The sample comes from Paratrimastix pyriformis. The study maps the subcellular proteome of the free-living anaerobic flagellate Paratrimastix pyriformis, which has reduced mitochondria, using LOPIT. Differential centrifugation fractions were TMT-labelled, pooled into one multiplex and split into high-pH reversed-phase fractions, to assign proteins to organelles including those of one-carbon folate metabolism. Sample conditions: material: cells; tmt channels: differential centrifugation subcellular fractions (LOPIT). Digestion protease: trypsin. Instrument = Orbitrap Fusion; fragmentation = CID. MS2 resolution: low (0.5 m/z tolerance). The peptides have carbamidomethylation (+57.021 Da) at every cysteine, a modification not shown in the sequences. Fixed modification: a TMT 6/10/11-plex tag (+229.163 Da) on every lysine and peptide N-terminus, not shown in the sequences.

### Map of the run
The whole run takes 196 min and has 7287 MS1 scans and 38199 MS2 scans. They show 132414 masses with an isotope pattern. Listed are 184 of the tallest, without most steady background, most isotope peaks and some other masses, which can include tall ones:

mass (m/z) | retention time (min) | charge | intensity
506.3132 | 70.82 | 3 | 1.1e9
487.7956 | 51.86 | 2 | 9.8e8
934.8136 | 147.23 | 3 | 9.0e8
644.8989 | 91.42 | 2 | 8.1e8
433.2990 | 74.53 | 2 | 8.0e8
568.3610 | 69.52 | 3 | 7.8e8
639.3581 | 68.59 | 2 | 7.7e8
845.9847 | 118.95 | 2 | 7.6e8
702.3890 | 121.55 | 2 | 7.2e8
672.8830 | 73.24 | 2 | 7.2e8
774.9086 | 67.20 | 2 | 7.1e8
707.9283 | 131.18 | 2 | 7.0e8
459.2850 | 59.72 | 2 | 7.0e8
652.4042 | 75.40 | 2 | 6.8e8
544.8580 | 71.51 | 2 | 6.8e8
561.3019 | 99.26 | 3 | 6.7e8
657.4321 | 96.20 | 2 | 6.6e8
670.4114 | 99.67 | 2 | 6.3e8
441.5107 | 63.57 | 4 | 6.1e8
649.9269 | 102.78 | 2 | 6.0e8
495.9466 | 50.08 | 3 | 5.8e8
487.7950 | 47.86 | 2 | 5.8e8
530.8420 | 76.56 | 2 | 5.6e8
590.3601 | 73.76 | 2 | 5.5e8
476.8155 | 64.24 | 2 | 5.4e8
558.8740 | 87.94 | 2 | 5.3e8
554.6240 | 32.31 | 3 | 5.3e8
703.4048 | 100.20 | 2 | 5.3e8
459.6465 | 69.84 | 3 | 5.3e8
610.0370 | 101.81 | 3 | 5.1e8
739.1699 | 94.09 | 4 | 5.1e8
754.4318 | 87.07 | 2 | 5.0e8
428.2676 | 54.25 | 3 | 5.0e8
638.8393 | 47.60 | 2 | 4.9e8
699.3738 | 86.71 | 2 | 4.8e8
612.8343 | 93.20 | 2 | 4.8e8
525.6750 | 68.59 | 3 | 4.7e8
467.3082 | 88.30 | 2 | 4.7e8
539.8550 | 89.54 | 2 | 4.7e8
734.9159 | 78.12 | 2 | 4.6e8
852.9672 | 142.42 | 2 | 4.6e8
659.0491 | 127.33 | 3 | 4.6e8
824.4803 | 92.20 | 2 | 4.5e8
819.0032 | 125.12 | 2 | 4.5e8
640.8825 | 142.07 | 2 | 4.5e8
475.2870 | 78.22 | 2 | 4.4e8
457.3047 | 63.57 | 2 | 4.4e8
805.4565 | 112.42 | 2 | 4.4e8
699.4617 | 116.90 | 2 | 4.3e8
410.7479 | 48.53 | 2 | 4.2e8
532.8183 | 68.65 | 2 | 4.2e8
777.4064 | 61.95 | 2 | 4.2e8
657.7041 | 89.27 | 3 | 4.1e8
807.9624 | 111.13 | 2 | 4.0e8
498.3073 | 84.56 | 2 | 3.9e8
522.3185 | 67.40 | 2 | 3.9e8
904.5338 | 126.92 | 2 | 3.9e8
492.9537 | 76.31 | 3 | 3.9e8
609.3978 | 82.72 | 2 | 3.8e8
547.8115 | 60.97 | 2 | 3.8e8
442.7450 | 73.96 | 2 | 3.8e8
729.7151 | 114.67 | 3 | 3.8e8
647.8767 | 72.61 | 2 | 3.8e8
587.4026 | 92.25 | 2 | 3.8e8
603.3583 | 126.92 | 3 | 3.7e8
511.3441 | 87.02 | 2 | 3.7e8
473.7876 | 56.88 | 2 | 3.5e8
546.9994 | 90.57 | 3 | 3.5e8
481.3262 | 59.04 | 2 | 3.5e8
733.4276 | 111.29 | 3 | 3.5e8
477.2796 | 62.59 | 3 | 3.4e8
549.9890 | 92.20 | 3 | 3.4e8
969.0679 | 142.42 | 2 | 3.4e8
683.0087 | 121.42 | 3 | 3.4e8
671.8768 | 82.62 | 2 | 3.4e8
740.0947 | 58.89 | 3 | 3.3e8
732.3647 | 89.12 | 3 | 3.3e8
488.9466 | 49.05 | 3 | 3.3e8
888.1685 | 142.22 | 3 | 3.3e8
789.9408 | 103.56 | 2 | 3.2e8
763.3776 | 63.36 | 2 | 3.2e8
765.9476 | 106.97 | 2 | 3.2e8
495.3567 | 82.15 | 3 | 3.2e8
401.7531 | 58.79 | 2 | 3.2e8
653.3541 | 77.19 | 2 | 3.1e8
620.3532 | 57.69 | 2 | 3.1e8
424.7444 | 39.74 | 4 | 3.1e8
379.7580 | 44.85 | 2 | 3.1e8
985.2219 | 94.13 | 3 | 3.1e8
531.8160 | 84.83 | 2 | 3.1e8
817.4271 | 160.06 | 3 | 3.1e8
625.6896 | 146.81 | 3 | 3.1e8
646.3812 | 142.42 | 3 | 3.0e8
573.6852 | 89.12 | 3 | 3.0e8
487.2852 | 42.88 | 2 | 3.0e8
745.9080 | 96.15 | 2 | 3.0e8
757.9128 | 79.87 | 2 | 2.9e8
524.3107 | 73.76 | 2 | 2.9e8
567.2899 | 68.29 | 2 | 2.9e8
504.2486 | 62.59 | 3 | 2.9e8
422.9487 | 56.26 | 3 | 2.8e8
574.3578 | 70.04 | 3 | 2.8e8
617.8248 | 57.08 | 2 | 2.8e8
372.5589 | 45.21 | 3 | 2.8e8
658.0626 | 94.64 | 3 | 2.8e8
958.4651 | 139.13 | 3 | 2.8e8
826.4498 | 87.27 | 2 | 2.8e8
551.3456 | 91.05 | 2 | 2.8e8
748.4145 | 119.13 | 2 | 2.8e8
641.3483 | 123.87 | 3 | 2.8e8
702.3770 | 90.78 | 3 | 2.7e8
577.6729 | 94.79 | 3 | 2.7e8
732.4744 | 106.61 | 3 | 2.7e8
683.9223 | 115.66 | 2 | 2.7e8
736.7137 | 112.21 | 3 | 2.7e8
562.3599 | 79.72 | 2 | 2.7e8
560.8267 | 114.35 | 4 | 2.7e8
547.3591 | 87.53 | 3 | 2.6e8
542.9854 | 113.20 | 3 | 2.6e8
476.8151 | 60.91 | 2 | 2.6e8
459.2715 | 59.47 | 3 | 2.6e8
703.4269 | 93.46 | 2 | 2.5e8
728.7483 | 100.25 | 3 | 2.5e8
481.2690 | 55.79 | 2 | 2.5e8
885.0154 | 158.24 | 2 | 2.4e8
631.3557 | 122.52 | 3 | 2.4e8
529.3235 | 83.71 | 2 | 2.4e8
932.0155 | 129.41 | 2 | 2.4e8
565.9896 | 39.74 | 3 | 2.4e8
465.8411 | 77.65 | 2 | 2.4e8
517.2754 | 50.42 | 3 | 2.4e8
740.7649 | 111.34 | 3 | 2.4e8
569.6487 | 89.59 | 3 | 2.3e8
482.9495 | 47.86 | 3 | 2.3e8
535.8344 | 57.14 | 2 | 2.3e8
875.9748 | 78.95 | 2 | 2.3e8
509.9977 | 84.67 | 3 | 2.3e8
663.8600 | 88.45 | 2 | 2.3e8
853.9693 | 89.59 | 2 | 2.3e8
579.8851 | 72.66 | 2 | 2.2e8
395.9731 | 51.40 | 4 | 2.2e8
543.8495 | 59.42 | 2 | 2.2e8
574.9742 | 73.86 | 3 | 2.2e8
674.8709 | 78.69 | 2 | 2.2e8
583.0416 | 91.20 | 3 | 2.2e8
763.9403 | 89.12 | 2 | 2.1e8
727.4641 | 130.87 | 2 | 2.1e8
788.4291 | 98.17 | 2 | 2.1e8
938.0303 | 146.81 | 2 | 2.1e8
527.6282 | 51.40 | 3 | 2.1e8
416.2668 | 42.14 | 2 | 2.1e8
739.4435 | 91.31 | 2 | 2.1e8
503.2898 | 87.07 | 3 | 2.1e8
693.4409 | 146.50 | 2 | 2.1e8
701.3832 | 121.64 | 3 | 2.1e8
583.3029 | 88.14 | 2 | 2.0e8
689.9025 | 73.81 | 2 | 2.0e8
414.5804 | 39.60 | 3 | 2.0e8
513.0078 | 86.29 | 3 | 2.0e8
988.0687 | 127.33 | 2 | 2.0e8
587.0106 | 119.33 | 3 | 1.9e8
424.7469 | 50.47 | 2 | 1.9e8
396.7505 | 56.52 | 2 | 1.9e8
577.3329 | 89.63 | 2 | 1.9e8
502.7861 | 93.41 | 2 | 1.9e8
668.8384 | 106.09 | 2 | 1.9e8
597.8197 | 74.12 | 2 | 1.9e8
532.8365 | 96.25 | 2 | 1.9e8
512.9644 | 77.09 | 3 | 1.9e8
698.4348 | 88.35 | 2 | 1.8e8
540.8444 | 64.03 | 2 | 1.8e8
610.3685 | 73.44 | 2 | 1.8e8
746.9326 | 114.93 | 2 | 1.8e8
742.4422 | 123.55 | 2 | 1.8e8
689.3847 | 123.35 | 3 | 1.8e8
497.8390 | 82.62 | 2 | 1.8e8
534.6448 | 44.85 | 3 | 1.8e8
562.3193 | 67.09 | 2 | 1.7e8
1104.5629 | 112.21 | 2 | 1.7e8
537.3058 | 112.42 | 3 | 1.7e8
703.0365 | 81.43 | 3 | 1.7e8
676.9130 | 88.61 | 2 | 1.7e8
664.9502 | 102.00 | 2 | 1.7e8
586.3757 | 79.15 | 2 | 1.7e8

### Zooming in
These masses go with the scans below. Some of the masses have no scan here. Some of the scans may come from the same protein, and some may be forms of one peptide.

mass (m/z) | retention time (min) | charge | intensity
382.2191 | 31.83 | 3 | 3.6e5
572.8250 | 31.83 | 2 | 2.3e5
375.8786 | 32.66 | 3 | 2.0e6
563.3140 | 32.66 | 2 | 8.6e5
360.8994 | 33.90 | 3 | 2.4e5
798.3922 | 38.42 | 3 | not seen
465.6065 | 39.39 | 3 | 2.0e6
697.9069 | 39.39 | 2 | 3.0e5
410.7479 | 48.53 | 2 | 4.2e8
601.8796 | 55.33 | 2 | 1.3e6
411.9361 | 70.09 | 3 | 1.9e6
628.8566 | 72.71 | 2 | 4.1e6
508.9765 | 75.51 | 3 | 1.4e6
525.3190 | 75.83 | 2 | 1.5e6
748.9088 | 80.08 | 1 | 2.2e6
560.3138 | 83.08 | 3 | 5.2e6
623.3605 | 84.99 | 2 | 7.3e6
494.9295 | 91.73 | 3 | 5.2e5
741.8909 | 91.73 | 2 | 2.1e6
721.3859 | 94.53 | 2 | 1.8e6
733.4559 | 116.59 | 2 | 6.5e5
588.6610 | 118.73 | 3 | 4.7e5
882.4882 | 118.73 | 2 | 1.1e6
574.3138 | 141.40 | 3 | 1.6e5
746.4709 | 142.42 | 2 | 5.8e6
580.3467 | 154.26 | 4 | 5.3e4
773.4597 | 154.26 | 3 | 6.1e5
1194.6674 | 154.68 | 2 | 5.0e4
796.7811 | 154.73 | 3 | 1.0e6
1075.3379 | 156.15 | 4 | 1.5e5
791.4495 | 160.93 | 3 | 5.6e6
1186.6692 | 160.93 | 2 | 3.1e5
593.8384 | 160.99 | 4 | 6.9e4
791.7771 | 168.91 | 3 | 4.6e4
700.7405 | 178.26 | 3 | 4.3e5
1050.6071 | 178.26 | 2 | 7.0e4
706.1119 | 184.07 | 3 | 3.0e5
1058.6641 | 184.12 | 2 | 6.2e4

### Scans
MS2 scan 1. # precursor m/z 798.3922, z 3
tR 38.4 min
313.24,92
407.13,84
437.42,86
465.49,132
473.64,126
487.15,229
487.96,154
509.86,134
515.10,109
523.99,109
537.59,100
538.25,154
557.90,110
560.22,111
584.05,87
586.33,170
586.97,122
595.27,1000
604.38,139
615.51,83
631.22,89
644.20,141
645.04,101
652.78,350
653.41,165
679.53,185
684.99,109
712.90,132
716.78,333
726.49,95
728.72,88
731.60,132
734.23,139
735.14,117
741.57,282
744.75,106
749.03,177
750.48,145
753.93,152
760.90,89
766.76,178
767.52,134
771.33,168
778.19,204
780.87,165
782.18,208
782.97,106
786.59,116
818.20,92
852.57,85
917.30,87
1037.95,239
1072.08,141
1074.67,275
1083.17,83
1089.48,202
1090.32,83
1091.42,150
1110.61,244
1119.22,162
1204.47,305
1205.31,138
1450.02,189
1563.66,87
Candidate: KSRDEDDEEAAEGAEGAR
Assignment confidence: good
From: CLASP N-terminal domain-containing protein (PAPYR_1986, A0ABQ8UV36)
Interpreted peaks:
mz,ion
560.22,y6
1089.48,y11
1204.47,y12
1563.66,y15
473.64,b4^2
595.27,b6^2
652.78,b7^2
917.30,b12^2
631.22,b13^3
716.78,b16^3
782.18,b9^2 or y15^2
1074.67,b5 or b16^2
1090.32,y11 13C
1205.31,y12 13C

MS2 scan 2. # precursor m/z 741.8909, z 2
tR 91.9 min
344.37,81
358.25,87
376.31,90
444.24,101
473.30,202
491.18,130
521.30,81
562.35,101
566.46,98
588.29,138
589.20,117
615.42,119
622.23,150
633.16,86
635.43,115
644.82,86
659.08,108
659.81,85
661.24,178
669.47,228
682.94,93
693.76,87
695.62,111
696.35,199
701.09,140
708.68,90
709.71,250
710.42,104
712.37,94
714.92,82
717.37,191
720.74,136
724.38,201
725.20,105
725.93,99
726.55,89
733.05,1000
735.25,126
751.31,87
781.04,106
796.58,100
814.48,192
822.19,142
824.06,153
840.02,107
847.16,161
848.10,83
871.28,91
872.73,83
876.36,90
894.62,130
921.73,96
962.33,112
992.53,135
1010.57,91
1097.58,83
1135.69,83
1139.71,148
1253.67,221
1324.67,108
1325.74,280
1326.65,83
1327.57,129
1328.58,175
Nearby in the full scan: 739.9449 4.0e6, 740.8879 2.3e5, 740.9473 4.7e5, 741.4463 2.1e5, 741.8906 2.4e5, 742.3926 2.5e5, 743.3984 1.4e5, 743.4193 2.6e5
Candidate: NFAVYCINPR
Assignment confidence: firm
From: Dynein heavy chain (PAPYR_11509, A0ABQ8U988)
Interpreted peaks:
mz,ion
659.08,y5
822.19,y6
992.53,y8
491.18,b2
562.35,b3
661.24,b4
1097.58,b7
473.30,b2-H2O
733.05,p-H2O^2

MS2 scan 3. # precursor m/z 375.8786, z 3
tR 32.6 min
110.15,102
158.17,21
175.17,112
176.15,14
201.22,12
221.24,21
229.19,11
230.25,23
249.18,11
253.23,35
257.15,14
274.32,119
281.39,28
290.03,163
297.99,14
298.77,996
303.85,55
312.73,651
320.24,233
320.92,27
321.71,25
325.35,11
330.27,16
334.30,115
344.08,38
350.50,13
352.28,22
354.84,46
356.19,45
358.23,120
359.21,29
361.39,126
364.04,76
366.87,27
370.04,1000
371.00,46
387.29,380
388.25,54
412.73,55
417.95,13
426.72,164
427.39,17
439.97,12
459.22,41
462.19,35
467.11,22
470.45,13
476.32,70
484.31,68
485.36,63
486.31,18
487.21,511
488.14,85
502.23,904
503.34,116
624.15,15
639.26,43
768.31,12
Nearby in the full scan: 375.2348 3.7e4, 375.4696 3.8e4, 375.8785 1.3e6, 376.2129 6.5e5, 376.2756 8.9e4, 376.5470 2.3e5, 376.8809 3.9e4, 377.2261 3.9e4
Candidate: QEHDLVR
Assignment confidence: firm
From: Dynein heavy chain (PAPYR_11509, A0ABQ8U988)
Interpreted peaks:
mz,ion
175.17,y1
274.32,y2
387.29,y3
502.23,y4
639.26,y5
320.24,y5^2
358.23,b1
487.21,b2
312.73,b3^2
426.72,b5^2
476.32,b6^2
158.17,y1-NH3
484.31,y4-H2O
361.39,b4-H2O^2
459.22,a2
110.15,immonium H
359.21,b1 13C
388.25,y3 13C
488.14,b2 13C
503.34,y4 13C

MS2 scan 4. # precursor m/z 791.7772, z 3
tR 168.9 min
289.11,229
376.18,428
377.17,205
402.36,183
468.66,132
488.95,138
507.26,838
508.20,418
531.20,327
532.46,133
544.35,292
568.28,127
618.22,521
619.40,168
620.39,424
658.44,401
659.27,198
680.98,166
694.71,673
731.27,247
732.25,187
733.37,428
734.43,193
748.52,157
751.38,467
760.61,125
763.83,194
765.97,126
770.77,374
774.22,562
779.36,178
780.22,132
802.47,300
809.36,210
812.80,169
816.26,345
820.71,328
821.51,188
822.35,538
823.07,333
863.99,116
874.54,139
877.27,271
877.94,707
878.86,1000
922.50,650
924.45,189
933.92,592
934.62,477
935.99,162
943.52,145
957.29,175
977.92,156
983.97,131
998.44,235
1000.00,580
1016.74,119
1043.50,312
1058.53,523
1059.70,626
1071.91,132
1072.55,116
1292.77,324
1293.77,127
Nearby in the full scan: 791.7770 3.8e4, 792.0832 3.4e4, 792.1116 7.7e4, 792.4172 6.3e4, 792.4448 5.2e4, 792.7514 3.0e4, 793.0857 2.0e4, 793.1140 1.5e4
Candidate: EFLNPLDPIQQ[+0.9840]DLLMK
Assignment confidence: tentative
Competing matches: EFLNPLDPIQ[+0.9840]QDLLMK [tentative]
These differ only in where the modification sits.
From: Actin-related protein 2/3 complex subunit 5 (PAPYR_9074, A0ABQ8UDB2)
Interpreted peaks for the first candidate:
mz,ion
376.18,y1
507.26,y2
620.39,y3
658.44,y9^2
934.62,y14^2
943.52,b6
1058.53,b7
933.92,b14^2
1000.00,b15^2
733.37,b4 or y4
820.71,b12^2 or y12^2
877.94,y13^2 or b13^2

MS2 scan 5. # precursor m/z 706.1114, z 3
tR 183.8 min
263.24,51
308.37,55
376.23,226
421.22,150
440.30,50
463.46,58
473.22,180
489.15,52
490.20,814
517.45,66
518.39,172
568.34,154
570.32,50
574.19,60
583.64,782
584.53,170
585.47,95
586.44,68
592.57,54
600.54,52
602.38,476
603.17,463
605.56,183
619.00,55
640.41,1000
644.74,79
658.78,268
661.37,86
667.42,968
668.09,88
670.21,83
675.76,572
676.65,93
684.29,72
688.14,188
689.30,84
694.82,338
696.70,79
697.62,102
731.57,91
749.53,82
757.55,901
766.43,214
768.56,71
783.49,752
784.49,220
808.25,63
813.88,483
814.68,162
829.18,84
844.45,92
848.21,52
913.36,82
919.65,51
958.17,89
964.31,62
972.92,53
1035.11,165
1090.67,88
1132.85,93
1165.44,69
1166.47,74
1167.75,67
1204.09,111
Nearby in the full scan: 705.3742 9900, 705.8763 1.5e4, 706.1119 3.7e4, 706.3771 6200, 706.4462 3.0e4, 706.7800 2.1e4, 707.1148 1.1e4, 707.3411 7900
Candidate: VIELVPPLLFYLNK
Assignment confidence: firm
From: Uncharacterized protein (PAPYR_1825, A0ABQ8URD0)
Interpreted peaks:
mz,ion
376.23,y1
490.20,y2
766.43,y4
913.36,y5
570.32,y7^2
619.00,y8^2
667.42,y9^2
684.29,b4
783.49,b5
1090.67,b8
602.38,b9^2
675.76,b10^2
757.55,b11^2
813.88,b12^2
473.22,y2-NH3
829.18,y12-H2O^2
784.49,b5 13C

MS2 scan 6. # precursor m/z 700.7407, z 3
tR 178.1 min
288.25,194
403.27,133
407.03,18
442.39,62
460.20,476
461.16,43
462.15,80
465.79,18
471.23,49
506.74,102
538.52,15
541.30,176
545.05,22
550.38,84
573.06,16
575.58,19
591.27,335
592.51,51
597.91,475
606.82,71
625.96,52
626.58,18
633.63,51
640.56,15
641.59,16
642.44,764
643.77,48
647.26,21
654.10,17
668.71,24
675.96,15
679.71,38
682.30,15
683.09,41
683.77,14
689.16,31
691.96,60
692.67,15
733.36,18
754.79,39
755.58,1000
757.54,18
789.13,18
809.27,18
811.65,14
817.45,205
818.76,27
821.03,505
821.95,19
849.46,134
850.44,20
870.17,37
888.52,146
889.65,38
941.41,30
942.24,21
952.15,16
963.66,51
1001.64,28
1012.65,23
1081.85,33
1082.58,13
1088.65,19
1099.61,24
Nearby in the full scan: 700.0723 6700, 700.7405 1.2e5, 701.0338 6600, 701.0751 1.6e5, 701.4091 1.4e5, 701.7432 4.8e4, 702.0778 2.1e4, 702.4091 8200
Candidate: QILNATAASIAILMGDLR
Assignment confidence: firm
From: CLASP N-terminal domain-containing protein (PAPYR_1986, A0ABQ8UV36)
Interpreted peaks:
mz,ion
288.25,y2
403.27,y3
460.20,y4
591.27,y5
817.45,y7
888.52,y8
1001.64,y9
1088.65,y10
545.05,y10^2
471.23,b2
941.41,b7
1012.65,b8
506.74,b8^2
1099.61,b9
550.38,b9^2
642.44,b11^2
755.58,b13^2
821.03,b14^2
849.46,b15^2
963.66,b17^2
541.30,b9-H2O^2
597.91,b10-H2O^2
461.16,y4 13C
889.65,y8 13C
942.24,b7 13C

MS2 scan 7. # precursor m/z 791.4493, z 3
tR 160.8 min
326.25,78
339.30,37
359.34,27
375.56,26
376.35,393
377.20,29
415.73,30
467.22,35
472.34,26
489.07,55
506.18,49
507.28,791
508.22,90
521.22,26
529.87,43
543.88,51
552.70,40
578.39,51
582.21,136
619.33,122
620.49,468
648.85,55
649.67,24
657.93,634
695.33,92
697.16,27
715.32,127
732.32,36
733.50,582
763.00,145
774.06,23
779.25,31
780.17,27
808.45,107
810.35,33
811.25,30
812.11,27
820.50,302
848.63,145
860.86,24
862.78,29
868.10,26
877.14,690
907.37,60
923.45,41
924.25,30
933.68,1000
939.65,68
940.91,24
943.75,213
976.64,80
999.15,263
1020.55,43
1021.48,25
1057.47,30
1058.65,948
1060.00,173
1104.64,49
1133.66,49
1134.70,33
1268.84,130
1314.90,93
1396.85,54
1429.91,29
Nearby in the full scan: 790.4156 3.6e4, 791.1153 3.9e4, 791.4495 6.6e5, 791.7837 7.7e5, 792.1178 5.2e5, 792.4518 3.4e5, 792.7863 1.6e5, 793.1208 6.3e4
Candidate: EFLNPLDPIQQDLLMK
Assignment confidence: firm
From: Actin-related protein 2/3 complex subunit 5 (PAPYR_9074, A0ABQ8UDB2)
Interpreted peaks:
mz,ion
376.35,y1
507.28,y2
620.49,y3
848.63,y5
976.64,y6
1104.64,y7
1314.90,y9
657.93,y9^2
1429.91,y10
715.32,y10^2
619.33,b3
943.75,b6
1058.65,b7
578.39,b8^2
1268.84,b9
1396.85,b10
877.14,b13^2
933.68,b14^2
733.50,b4 or y4
763.00,b11^2 or y11-H2O^2
820.50,y12^2 or b12^2
377.20,y1 13C
508.22,y2 13C

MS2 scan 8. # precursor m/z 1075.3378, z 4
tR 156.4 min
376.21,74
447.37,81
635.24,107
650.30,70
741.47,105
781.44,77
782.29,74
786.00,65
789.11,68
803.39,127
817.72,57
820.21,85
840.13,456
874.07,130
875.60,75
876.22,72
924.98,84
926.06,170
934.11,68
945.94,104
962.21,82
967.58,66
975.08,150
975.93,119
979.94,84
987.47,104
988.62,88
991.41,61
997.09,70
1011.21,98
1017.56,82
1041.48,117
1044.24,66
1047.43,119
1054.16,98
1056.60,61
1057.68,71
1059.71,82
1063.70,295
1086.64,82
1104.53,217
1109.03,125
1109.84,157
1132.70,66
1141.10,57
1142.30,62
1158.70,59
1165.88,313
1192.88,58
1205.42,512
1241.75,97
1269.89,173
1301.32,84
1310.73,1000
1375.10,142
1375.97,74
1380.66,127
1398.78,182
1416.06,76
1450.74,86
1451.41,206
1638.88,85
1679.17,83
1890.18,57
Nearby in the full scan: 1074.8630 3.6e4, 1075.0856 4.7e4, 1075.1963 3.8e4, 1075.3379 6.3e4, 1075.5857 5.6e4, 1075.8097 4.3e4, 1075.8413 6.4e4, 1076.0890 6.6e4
Candidate: KIPGATTAAPDSAPLVTDDEPLPPDVLAVLAEEEQLR with an M+1 precursor
Assignment confidence: good
From: RRM domain-containing protein (PAPYR_1547, A0ABQ8UUV6)
Interpreted peaks:
mz,ion
803.39,y6
987.47,y8
1086.64,y9
840.13,y15^2
1269.89,b9
741.47,b11^2
975.08,b16^2
1141.10,b19^2
1205.42,b20^2
1109.84,b7-H2O
1301.32,b22-H2O^2
1241.75,a9

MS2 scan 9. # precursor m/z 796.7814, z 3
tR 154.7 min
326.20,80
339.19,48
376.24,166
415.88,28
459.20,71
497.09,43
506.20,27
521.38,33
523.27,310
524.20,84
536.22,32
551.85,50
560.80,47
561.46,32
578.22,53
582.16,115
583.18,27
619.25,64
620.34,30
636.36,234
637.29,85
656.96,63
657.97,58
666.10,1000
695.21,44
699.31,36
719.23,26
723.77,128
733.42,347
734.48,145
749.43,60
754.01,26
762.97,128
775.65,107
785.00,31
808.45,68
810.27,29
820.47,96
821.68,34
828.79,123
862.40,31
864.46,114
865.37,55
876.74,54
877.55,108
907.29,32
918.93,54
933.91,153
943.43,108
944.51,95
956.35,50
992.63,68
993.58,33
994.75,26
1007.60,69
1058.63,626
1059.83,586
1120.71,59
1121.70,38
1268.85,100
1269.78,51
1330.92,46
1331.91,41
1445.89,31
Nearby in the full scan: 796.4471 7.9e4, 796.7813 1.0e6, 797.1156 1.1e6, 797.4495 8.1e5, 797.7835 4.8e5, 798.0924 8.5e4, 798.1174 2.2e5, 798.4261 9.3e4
Against scan 7, this peptide measures about 16.00 Da heavier. Shared peaks include that scan's b6, b7, b8^2, b9 and y1. Shifted by that mass: scan 7's y2 to 523.27, y3 to 636.36, y5 to 864.46, y6 to 992.63, y7 to 1120.71.
Candidate: EFLNPLDPIQQDLLM[+15.9949]K
Assignment confidence: firm
From: Actin-related protein 2/3 complex subunit 5 (PAPYR_9074, A0ABQ8UDB2)
Interpreted peaks:
mz,ion
376.24,y1
523.27,y2
636.36,y3
749.43,y4
864.46,y5
992.63,y6
1120.71,y7
560.80,y7^2
666.10,y9^2
1445.89,y10
723.77,y10^2
828.79,y12^2
733.42,b4
943.43,b6
1058.63,b7
578.22,b8^2
1268.85,b9
762.97,b11^2
820.47,b12^2
754.01,b11-H2O^2
524.20,y2 13C
637.29,y3 13C
734.48,b4 13C
865.37,y5 13C
993.58,y6 13C
1121.70,y7 13C
1269.78,b9 13C

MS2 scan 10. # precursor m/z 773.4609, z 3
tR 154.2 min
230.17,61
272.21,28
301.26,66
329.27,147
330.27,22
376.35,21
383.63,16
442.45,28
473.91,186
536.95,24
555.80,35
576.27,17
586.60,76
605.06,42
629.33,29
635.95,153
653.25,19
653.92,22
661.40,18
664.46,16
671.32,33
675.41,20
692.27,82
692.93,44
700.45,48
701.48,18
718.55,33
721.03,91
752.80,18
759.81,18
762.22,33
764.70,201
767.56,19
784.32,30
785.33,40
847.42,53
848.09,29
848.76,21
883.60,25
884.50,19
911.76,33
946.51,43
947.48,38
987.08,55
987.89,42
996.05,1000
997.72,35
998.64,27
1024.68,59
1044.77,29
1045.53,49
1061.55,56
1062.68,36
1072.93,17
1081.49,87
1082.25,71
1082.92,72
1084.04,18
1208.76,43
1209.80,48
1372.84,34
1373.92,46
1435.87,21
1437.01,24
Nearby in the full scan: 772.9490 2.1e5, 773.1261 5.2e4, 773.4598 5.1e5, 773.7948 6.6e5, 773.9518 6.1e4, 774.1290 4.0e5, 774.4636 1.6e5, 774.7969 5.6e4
Candidate: VPASSLVNLFDVFAKPR
Assignment confidence: firm
From: Uncharacterized protein (PAPYR_1825, A0ABQ8URD0)
Interpreted peaks:
mz,ion
272.21,y2
700.45,y4
847.42,y5
946.51,y6
473.91,y6^2
1061.55,y7
1208.76,y8
605.06,y8^2
1435.87,y10
718.55,y10^2
911.76,y14^2
996.05,y16^2
329.27,b1
671.32,b5
784.32,b6
883.60,b7
997.72,b8
555.80,b9^2
1372.84,b11
301.26,a1
701.48,y4 13C
998.64,b8 13C
1062.68,y7 13C
1437.01,y10 13C

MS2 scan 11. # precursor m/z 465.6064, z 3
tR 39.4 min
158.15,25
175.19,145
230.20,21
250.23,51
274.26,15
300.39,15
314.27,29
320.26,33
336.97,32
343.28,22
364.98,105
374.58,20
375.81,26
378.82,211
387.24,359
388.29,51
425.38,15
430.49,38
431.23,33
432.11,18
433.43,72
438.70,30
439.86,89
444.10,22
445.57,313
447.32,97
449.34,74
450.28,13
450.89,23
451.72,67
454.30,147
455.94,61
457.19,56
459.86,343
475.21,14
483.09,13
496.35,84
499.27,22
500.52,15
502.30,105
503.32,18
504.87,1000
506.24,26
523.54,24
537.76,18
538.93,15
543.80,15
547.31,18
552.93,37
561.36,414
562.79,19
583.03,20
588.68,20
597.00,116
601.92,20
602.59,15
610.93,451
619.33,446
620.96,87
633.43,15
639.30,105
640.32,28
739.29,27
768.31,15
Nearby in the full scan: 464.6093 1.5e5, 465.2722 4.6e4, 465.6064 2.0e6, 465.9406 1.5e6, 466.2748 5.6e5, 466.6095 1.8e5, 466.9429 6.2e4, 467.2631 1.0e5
Against scan 3, this peptide measures about 269.18 Da heavier. The peaks in common include that scan's y1, y3, y4, y5 and y5^2. Shifted by that mass, divided by the ion's charge: that scan's b3^2 to 447.32 (b5^2 here), b5^2 to 561.36 (b7^2 here), b6^2 to 610.93 (b8^2 here).
Candidate: LRQEHDLVR
Assignment confidence: firm
From: Dynein heavy chain (PAPYR_11509, A0ABQ8U988)
Interpreted peaks:
mz,ion
175.19,y1
387.24,y3
502.30,y4
639.30,y5
320.26,y5^2
343.28,b1
499.27,b2
250.23,b2^2
314.27,b3^2
378.82,b4^2
447.32,b5^2
504.87,b6^2
561.36,b7^2
610.93,b8^2
158.15,y1-NH3
439.86,y7-H2O^2
459.86,p-H2O^3
388.29,y3 13C
503.32,y4 13C
640.32,y5 13C

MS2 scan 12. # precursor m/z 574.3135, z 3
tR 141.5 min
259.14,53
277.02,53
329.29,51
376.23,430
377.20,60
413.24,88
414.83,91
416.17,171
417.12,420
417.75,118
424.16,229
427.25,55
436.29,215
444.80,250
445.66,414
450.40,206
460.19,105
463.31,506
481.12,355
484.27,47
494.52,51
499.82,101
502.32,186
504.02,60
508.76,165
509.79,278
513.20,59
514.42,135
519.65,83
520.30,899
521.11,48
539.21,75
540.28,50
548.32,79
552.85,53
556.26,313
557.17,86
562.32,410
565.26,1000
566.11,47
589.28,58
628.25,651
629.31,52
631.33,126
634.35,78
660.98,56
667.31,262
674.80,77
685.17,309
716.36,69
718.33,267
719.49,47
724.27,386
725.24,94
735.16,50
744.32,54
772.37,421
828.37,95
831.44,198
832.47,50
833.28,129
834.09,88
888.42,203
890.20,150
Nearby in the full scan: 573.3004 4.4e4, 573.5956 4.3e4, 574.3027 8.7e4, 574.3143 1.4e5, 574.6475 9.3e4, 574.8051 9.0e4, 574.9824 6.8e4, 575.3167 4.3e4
Candidate: FPPFLGPFESTPR
Assignment confidence: firm
From: Uncharacterized protein (PAPYR_4775, A0ABQ8UNG0)
Interpreted peaks:
mz,ion
460.19,y4
589.28,y5
833.28,y7
417.12,y7^2
890.20,y8
445.66,y8^2
502.32,y9^2
718.33,b4
831.44,b5
888.42,b6
444.80,b6^2
631.33,b9^2
674.80,b10^2
719.49,b4 13C
832.47,b5 13C
834.09,y7 13C

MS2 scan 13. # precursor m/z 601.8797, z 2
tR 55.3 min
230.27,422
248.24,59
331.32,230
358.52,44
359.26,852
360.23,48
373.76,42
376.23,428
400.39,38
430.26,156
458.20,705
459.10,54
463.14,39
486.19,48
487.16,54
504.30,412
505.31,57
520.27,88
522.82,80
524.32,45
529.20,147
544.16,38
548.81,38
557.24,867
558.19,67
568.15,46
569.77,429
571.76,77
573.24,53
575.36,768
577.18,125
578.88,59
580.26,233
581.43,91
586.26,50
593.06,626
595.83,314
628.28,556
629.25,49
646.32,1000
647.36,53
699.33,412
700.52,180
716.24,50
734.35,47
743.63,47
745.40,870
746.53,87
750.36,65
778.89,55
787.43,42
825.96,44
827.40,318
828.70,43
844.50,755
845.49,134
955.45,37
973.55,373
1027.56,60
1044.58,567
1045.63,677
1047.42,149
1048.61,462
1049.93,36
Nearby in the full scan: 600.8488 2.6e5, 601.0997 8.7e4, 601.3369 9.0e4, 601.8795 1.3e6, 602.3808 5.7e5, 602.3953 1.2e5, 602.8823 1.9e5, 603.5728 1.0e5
Candidate: EVVAAQK
Assignment confidence: firm
From: Dynein heavy chain (PAPYR_11509, A0ABQ8U988)
Interpreted peaks:
mz,ion
376.23,y1
504.30,y2
575.36,y3
646.32,y4
745.40,y5
844.50,y6
359.26,b1
458.20,b2
557.24,b3
628.28,b4
699.33,b5
827.40,b6
486.19,y2-H2O
487.16,y2-NH3
430.26,a2
529.20,a3
593.06,p-H2O^2
360.23,b1 13C
459.10,b2 13C
505.31,y2 13C
647.36,y4 13C
700.52,b5 13C
746.53,y5 13C
845.49,y6 13C

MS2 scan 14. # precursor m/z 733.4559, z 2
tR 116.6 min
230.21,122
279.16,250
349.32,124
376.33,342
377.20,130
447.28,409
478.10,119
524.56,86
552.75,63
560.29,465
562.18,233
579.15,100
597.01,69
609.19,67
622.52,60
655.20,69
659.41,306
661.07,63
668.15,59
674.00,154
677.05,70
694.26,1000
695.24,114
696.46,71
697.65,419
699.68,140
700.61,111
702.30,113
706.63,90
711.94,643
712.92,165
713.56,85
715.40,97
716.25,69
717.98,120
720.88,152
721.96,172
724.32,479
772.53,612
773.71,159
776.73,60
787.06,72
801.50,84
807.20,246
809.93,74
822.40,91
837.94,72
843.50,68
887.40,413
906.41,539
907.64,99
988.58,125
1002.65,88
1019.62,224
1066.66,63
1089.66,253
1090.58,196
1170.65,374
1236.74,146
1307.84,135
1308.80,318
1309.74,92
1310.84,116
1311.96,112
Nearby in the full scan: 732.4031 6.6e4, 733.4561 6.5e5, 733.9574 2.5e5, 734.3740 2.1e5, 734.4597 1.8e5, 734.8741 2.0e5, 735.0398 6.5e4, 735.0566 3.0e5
Candidate: FTTDLVLAK
Assignment confidence: firm
From: Calcineurin-like phosphoesterase domain-containing protein (PAPYR_2268, A0ABQ8USB1)
Interpreted peaks:
mz,ion
376.33,y1
447.28,y2
560.29,y3
659.41,y4
772.53,y5
887.40,y6
988.58,y7
1089.66,y8
377.20,b1
478.10,b2
579.15,b3
694.26,b4
906.41,b6
1019.62,b7
349.32,a1
724.32,p-H2O^2
695.24,b4 13C
773.71,y5 13C

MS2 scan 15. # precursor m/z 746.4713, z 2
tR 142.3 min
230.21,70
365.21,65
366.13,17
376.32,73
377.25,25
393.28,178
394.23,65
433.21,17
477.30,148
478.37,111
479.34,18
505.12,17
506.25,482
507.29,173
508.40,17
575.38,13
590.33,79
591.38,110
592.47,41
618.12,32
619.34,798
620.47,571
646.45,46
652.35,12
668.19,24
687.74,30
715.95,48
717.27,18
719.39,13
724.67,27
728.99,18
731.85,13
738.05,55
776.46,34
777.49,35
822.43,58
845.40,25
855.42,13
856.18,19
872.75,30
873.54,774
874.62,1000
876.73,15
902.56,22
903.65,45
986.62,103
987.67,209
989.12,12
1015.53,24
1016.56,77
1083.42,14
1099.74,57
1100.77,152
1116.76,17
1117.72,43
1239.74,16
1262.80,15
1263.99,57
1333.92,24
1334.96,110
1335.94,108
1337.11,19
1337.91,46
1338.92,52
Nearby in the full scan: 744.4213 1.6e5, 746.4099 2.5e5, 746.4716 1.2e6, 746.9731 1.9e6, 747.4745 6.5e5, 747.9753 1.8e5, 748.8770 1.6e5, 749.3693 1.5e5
Candidate: YLLPWLTK
Assignment confidence: firm
From: Ammonium transporter Rh type A (PAPYR_853, A0ABQ8UTV0)
Interpreted peaks:
mz,ion
376.32,y1
477.30,y2
590.33,y3
776.46,y4
873.54,y5
986.62,y6
1099.74,y7
393.28,b1
506.25,b2
619.34,b3
902.56,b5
1015.53,b6
365.21,a1
591.38,a3
987.67,a6
377.25,y1 13C
394.23,b1 13C
507.29,b2 13C

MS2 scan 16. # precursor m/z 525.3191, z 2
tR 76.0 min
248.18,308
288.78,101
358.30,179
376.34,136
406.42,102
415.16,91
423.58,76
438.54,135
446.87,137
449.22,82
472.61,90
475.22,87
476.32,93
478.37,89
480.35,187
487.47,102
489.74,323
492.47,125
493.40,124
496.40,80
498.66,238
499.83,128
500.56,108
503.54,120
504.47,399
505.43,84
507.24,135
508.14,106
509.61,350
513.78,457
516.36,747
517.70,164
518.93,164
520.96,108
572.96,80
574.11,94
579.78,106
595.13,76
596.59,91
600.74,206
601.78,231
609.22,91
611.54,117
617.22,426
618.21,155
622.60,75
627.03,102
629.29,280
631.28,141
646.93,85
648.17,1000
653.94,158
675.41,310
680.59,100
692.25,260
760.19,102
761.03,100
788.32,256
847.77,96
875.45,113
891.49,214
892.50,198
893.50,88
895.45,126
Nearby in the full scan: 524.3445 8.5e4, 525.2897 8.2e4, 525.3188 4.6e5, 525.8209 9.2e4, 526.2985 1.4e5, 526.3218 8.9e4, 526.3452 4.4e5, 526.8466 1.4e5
Candidate: no peptide assigned

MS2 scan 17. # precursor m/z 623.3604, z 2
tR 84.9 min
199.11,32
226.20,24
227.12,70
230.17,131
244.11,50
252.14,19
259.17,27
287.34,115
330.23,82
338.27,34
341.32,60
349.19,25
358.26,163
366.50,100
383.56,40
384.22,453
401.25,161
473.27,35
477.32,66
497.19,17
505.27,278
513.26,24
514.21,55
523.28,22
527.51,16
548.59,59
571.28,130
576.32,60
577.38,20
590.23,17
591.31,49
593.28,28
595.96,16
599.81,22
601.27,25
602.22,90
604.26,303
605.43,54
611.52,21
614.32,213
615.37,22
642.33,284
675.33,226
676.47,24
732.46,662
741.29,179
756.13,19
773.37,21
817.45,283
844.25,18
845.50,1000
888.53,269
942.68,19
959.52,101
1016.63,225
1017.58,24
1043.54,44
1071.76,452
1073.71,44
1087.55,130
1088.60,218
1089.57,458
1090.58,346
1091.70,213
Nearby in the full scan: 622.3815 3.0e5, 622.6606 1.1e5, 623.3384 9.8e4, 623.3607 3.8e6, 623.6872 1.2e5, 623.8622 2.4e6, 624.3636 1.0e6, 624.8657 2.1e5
Candidate: GAFVAGLPER
Assignment confidence: firm
From: CLASP N-terminal domain-containing protein (PAPYR_1986, A0ABQ8UV36)
Interpreted peaks:
mz,ion
401.25,y3
514.21,y4
571.28,y5
642.33,y6
741.29,y7
888.53,y8
959.52,y9
287.34,b1
358.26,b2
505.27,b3
604.26,b4
675.33,b5
732.46,b6
845.50,b7
1071.76,b9
384.22,y3-NH3
259.17,a1
330.23,a2
477.32,a3
576.32,a4
614.32,p-H2O^2
605.43,b4 13C
676.47,b5 13C

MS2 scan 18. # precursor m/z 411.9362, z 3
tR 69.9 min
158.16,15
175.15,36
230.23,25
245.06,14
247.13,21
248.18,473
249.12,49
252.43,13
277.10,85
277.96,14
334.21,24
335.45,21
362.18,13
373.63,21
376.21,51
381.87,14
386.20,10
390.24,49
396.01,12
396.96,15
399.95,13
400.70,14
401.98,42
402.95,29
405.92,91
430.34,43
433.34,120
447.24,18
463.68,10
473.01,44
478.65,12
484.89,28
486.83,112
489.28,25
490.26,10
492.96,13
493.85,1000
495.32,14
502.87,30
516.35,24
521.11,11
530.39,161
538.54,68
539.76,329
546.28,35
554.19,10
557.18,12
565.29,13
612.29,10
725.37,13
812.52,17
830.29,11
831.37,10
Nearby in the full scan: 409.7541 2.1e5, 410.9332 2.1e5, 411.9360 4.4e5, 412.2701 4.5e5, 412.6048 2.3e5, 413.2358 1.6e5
Candidate: unknown

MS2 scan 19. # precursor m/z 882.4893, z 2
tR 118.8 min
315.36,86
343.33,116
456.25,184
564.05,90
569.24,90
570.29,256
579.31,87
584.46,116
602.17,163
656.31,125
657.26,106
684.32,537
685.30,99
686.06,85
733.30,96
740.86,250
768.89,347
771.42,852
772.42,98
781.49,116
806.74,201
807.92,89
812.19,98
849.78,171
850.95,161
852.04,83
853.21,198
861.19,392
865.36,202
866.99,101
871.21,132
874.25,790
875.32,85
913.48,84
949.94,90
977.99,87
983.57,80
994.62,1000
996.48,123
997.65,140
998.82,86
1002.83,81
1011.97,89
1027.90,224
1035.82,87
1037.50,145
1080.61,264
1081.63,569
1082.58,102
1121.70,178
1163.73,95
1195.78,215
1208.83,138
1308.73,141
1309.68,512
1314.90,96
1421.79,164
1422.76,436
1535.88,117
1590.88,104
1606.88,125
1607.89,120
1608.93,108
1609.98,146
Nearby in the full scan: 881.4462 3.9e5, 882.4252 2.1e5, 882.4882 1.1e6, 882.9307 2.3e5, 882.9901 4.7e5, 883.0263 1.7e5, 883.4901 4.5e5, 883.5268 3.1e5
Candidate: LLNNPMTTAGAYLR
Assignment confidence: firm
From: Uncharacterized protein (PAPYR_1825, A0ABQ8URD0)
Interpreted peaks:
mz,ion
579.31,y5
983.57,y9
1080.61,y10
1421.79,y13
343.33,b1
456.25,b2
570.29,b3
684.32,b4
781.49,b5
733.30,y7-H2O
996.48,b7-NH3
656.31,a4
874.25,p-NH3^2
685.30,b4 13C

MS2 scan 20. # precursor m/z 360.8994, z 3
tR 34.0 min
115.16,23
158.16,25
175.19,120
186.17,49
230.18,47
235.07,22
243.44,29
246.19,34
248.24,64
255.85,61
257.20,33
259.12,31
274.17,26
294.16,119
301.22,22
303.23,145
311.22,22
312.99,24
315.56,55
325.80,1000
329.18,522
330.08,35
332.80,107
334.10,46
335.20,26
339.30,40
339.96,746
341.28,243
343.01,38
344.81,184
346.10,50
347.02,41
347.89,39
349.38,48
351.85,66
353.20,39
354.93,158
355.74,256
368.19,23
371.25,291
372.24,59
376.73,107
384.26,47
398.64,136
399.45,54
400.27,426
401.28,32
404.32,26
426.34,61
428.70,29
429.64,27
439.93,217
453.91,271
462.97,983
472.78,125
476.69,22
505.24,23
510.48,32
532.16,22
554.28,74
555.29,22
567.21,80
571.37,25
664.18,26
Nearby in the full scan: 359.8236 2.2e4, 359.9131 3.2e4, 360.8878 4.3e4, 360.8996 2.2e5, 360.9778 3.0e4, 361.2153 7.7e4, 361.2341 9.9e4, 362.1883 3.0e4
Candidate: VAPGRPVR
Assignment confidence: firm
From: CLASP N-terminal domain-containing protein (PAPYR_1986, A0ABQ8UV36)
Interpreted peaks:
mz,ion
175.19,y1
274.17,y2
371.25,y3
341.28,y6^2
376.73,y7^2
329.18,b1
400.27,b2
554.28,b4
355.74,b5^2
453.91,b7^2
353.20,y3-H2O
301.22,a1
354.93,p-H2O^3
401.28,b2 13C
555.29,b4 13C

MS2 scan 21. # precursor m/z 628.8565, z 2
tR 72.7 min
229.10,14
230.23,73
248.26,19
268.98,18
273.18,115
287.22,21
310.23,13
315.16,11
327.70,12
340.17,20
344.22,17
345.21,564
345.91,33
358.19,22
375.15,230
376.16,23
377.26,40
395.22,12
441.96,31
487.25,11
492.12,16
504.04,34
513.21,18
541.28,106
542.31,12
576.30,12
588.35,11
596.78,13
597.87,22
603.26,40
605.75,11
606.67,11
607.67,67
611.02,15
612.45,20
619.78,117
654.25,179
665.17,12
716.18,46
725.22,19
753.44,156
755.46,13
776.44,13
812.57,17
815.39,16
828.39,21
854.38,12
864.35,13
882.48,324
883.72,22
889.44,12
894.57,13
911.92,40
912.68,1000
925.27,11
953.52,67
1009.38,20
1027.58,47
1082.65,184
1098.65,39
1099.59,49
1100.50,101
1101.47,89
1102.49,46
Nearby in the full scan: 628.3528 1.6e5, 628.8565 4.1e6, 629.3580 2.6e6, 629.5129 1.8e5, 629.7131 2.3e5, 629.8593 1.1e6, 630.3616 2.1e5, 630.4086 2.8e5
Candidate: DPVLVEAER
Assignment confidence: firm
From: CLASP N-terminal domain-containing protein (PAPYR_1986, A0ABQ8UV36)
Interpreted peaks:
mz,ion
375.15,y3
603.26,y5
912.68,y8
345.21,b1
541.28,b3
654.25,b4
753.44,b5
882.48,b6
953.52,b7
1082.65,b8
287.22,y2-NH3
358.19,y3-NH3
619.78,p-H2O^2
376.16,y3 13C
542.31,b3 13C

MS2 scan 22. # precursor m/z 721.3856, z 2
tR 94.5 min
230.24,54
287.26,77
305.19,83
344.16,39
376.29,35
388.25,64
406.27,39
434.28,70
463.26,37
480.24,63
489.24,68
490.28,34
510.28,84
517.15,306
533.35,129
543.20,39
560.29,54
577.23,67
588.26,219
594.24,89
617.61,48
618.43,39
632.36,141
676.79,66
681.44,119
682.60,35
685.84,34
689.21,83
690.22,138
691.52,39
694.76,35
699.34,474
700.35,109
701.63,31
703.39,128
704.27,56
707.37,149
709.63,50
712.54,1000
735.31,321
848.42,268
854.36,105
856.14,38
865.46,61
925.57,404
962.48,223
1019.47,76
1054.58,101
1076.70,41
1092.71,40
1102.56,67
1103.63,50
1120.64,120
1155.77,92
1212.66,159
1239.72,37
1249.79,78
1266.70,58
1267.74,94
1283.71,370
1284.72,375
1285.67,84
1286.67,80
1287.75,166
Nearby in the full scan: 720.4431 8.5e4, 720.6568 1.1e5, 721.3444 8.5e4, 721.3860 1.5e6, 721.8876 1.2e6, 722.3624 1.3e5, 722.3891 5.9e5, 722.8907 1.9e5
Candidate: GTEAFLNGTFR
Assignment confidence: firm
From: Dynein heavy chain (PAPYR_11509, A0ABQ8U988)
Interpreted peaks:
mz,ion
480.24,y4
594.24,y5
707.37,y6
854.36,y7
925.57,y8
1054.58,y9
1155.77,y10
287.26,b1
388.25,b2
517.15,b3
588.26,b4
735.31,b5
848.42,b6
962.48,b7
1019.47,b8
1120.64,b9
1267.74,b10
305.19,y2-NH3
406.27,y3-NH3
577.23,y5-NH3
689.21,y6-H2O
690.22,y6-NH3
1102.56,b9-H2O
1249.79,b10-H2O
489.24,a3
560.29,a4
1239.72,a10
712.54,p-H2O^2

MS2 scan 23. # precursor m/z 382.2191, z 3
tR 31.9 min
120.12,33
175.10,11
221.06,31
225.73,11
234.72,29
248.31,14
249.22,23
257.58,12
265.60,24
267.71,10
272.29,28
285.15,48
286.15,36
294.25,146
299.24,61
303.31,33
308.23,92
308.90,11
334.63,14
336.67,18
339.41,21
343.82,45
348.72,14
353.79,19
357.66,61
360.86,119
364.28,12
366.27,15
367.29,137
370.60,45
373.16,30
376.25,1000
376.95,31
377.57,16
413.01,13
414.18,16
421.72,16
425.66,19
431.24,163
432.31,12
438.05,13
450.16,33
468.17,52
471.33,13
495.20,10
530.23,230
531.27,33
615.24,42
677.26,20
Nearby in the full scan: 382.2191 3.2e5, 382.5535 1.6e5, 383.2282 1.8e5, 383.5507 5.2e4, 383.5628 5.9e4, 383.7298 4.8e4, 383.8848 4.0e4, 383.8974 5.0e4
Candidate: HTFVQQR
Assignment confidence: firm
From: General transcriptional corepressor trfA (PAPYR_2275, A0ABQ8UPZ8)
Interpreted peaks:
mz,ion
303.31,y2
431.24,y3
530.23,y4
265.60,y4^2
677.26,y5
367.29,b1
468.17,b2
234.72,b2^2
615.24,b3
308.23,b3^2
357.66,b4^2
285.15,y2-H2O
450.16,b2-H2O
376.25,p-H2O^3
120.12,immonium F
432.31,y3 13C
531.27,y4 13C

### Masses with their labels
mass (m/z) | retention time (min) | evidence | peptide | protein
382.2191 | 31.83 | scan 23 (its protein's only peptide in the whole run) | HTFVQQR | General transcriptional corepressor trfA (A0ABQ8UPZ8) (rests on one peptide)
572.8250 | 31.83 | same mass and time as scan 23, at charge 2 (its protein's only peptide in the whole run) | HTFVQQR | General transcriptional corepressor trfA (A0ABQ8UPZ8) (rests on one peptide)
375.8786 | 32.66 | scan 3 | QEHDLVR | Dynein heavy chain (A0ABQ8U988)
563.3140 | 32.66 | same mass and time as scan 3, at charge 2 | QEHDLVR | Dynein heavy chain (A0ABQ8U988)
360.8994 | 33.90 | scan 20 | VAPGRPVR | CLASP N-terminal domain-containing protein (A0ABQ8UV36)
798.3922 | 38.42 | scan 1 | KSRDEDDEEAAEGAEGAR | CLASP N-terminal domain-containing protein (A0ABQ8UV36)
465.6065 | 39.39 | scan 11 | LRQEHDLVR | Dynein heavy chain (A0ABQ8U988)
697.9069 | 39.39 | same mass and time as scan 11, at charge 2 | LRQEHDLVR | Dynein heavy chain (A0ABQ8U988)
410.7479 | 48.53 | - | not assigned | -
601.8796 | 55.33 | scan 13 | EVVAAQK | Dynein heavy chain (A0ABQ8U988)
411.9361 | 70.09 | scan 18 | not assigned | -
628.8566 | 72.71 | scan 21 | DPVLVEAER | CLASP N-terminal domain-containing protein (A0ABQ8UV36)
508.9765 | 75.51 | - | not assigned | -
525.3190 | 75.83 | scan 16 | not assigned | -
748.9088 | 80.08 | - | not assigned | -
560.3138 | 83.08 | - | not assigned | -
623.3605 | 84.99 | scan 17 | GAFVAGLPER | CLASP N-terminal domain-containing protein (A0ABQ8UV36)
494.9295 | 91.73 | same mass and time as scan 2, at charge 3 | NFAVYCINPR | Dynein heavy chain (A0ABQ8U988)
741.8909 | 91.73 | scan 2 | NFAVYCINPR | Dynein heavy chain (A0ABQ8U988)
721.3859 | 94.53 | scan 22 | GTEAFLNGTFR | Dynein heavy chain (A0ABQ8U988)
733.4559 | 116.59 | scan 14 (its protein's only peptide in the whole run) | FTTDLVLAK | Calcineurin-like phosphoesterase domain-containing protein (A0ABQ8USB1) (rests on one peptide)
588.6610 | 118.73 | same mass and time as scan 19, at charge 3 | LLNNPMTTAGAYLR | Uncharacterized protein (A0ABQ8URD0)
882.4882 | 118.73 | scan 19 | LLNNPMTTAGAYLR | Uncharacterized protein (A0ABQ8URD0)
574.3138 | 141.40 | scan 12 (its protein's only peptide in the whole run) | FPPFLGPFESTPR | Uncharacterized protein (A0ABQ8UNG0) (rests on one peptide)
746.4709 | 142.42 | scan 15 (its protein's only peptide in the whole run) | YLLPWLTK | Ammonium transporter Rh type A (A0ABQ8UTV0) (rests on one peptide)
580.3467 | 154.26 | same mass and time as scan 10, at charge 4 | VPASSLVNLFDVFAKPR | Uncharacterized protein (A0ABQ8URD0)
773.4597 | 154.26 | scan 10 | VPASSLVNLFDVFAKPR | Uncharacterized protein (A0ABQ8URD0)
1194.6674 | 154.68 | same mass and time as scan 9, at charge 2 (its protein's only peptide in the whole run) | EFLNPLDPIQQDLLM[+15.9949]K | Actin-related protein 2/3 complex subunit 5 (A0ABQ8UDB2) (rests on one peptide)
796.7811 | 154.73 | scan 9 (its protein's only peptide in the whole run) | EFLNPLDPIQQDLLM[+15.9949]K | Actin-related protein 2/3 complex subunit 5 (A0ABQ8UDB2) (rests on one peptide)
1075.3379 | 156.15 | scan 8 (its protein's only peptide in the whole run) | KIPGATTAAPDSAPLVTDDEPLPPDVLAVLAEEEQLR with an M+1 precursor | RRM domain-containing protein (A0ABQ8UUV6) (rests on one peptide)
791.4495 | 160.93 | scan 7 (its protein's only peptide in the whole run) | EFLNPLDPIQQDLLMK | Actin-related protein 2/3 complex subunit 5 (A0ABQ8UDB2) (rests on one peptide)
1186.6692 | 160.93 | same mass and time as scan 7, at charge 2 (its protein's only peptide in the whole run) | EFLNPLDPIQQDLLMK | Actin-related protein 2/3 complex subunit 5 (A0ABQ8UDB2) (rests on one peptide)
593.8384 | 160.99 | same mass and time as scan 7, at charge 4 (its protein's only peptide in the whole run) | EFLNPLDPIQQDLLMK | Actin-related protein 2/3 complex subunit 5 (A0ABQ8UDB2) (rests on one peptide)
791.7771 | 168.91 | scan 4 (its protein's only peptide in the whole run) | EFLNPLDPIQQ[+0.9840]DLLMK (site uncertain) | Actin-related protein 2/3 complex subunit 5 (A0ABQ8UDB2) (rests on one peptide)
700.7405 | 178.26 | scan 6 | QILNATAASIAILMGDLR | CLASP N-terminal domain-containing protein (A0ABQ8UV36)
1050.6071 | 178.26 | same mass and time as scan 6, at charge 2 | QILNATAASIAILMGDLR | CLASP N-terminal domain-containing protein (A0ABQ8UV36)
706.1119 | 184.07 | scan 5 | VIELVPPLLFYLNK | Uncharacterized protein (A0ABQ8URD0)
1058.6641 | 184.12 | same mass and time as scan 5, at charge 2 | VIELVPPLLFYLNK | Uncharacterized protein (A0ABQ8URD0)

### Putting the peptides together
- Scans 1, 6, 17, 20 and 21: 5 peptides of CLASP N-terminal domain-containing protein (PAPYR_1986, A0ABQ8UV36). These scans cover residues 45-62, 179-187, 349-358, 375-382 and 387-404 of its 525 residues.
- Scans 2, 3, 11, 13 and 22: 5 peptides of Dynein heavy chain (PAPYR_11509, A0ABQ8U988). These scans cover residues 832-838, 946-954 and 1123-1143 of its 1203 residues.
- Scans 5, 10 and 19: 3 peptides of Uncharacterized protein (PAPYR_1825, A0ABQ8URD0). These scans cover residues 351-364, 400-413 and 505-521 of its 765 residues.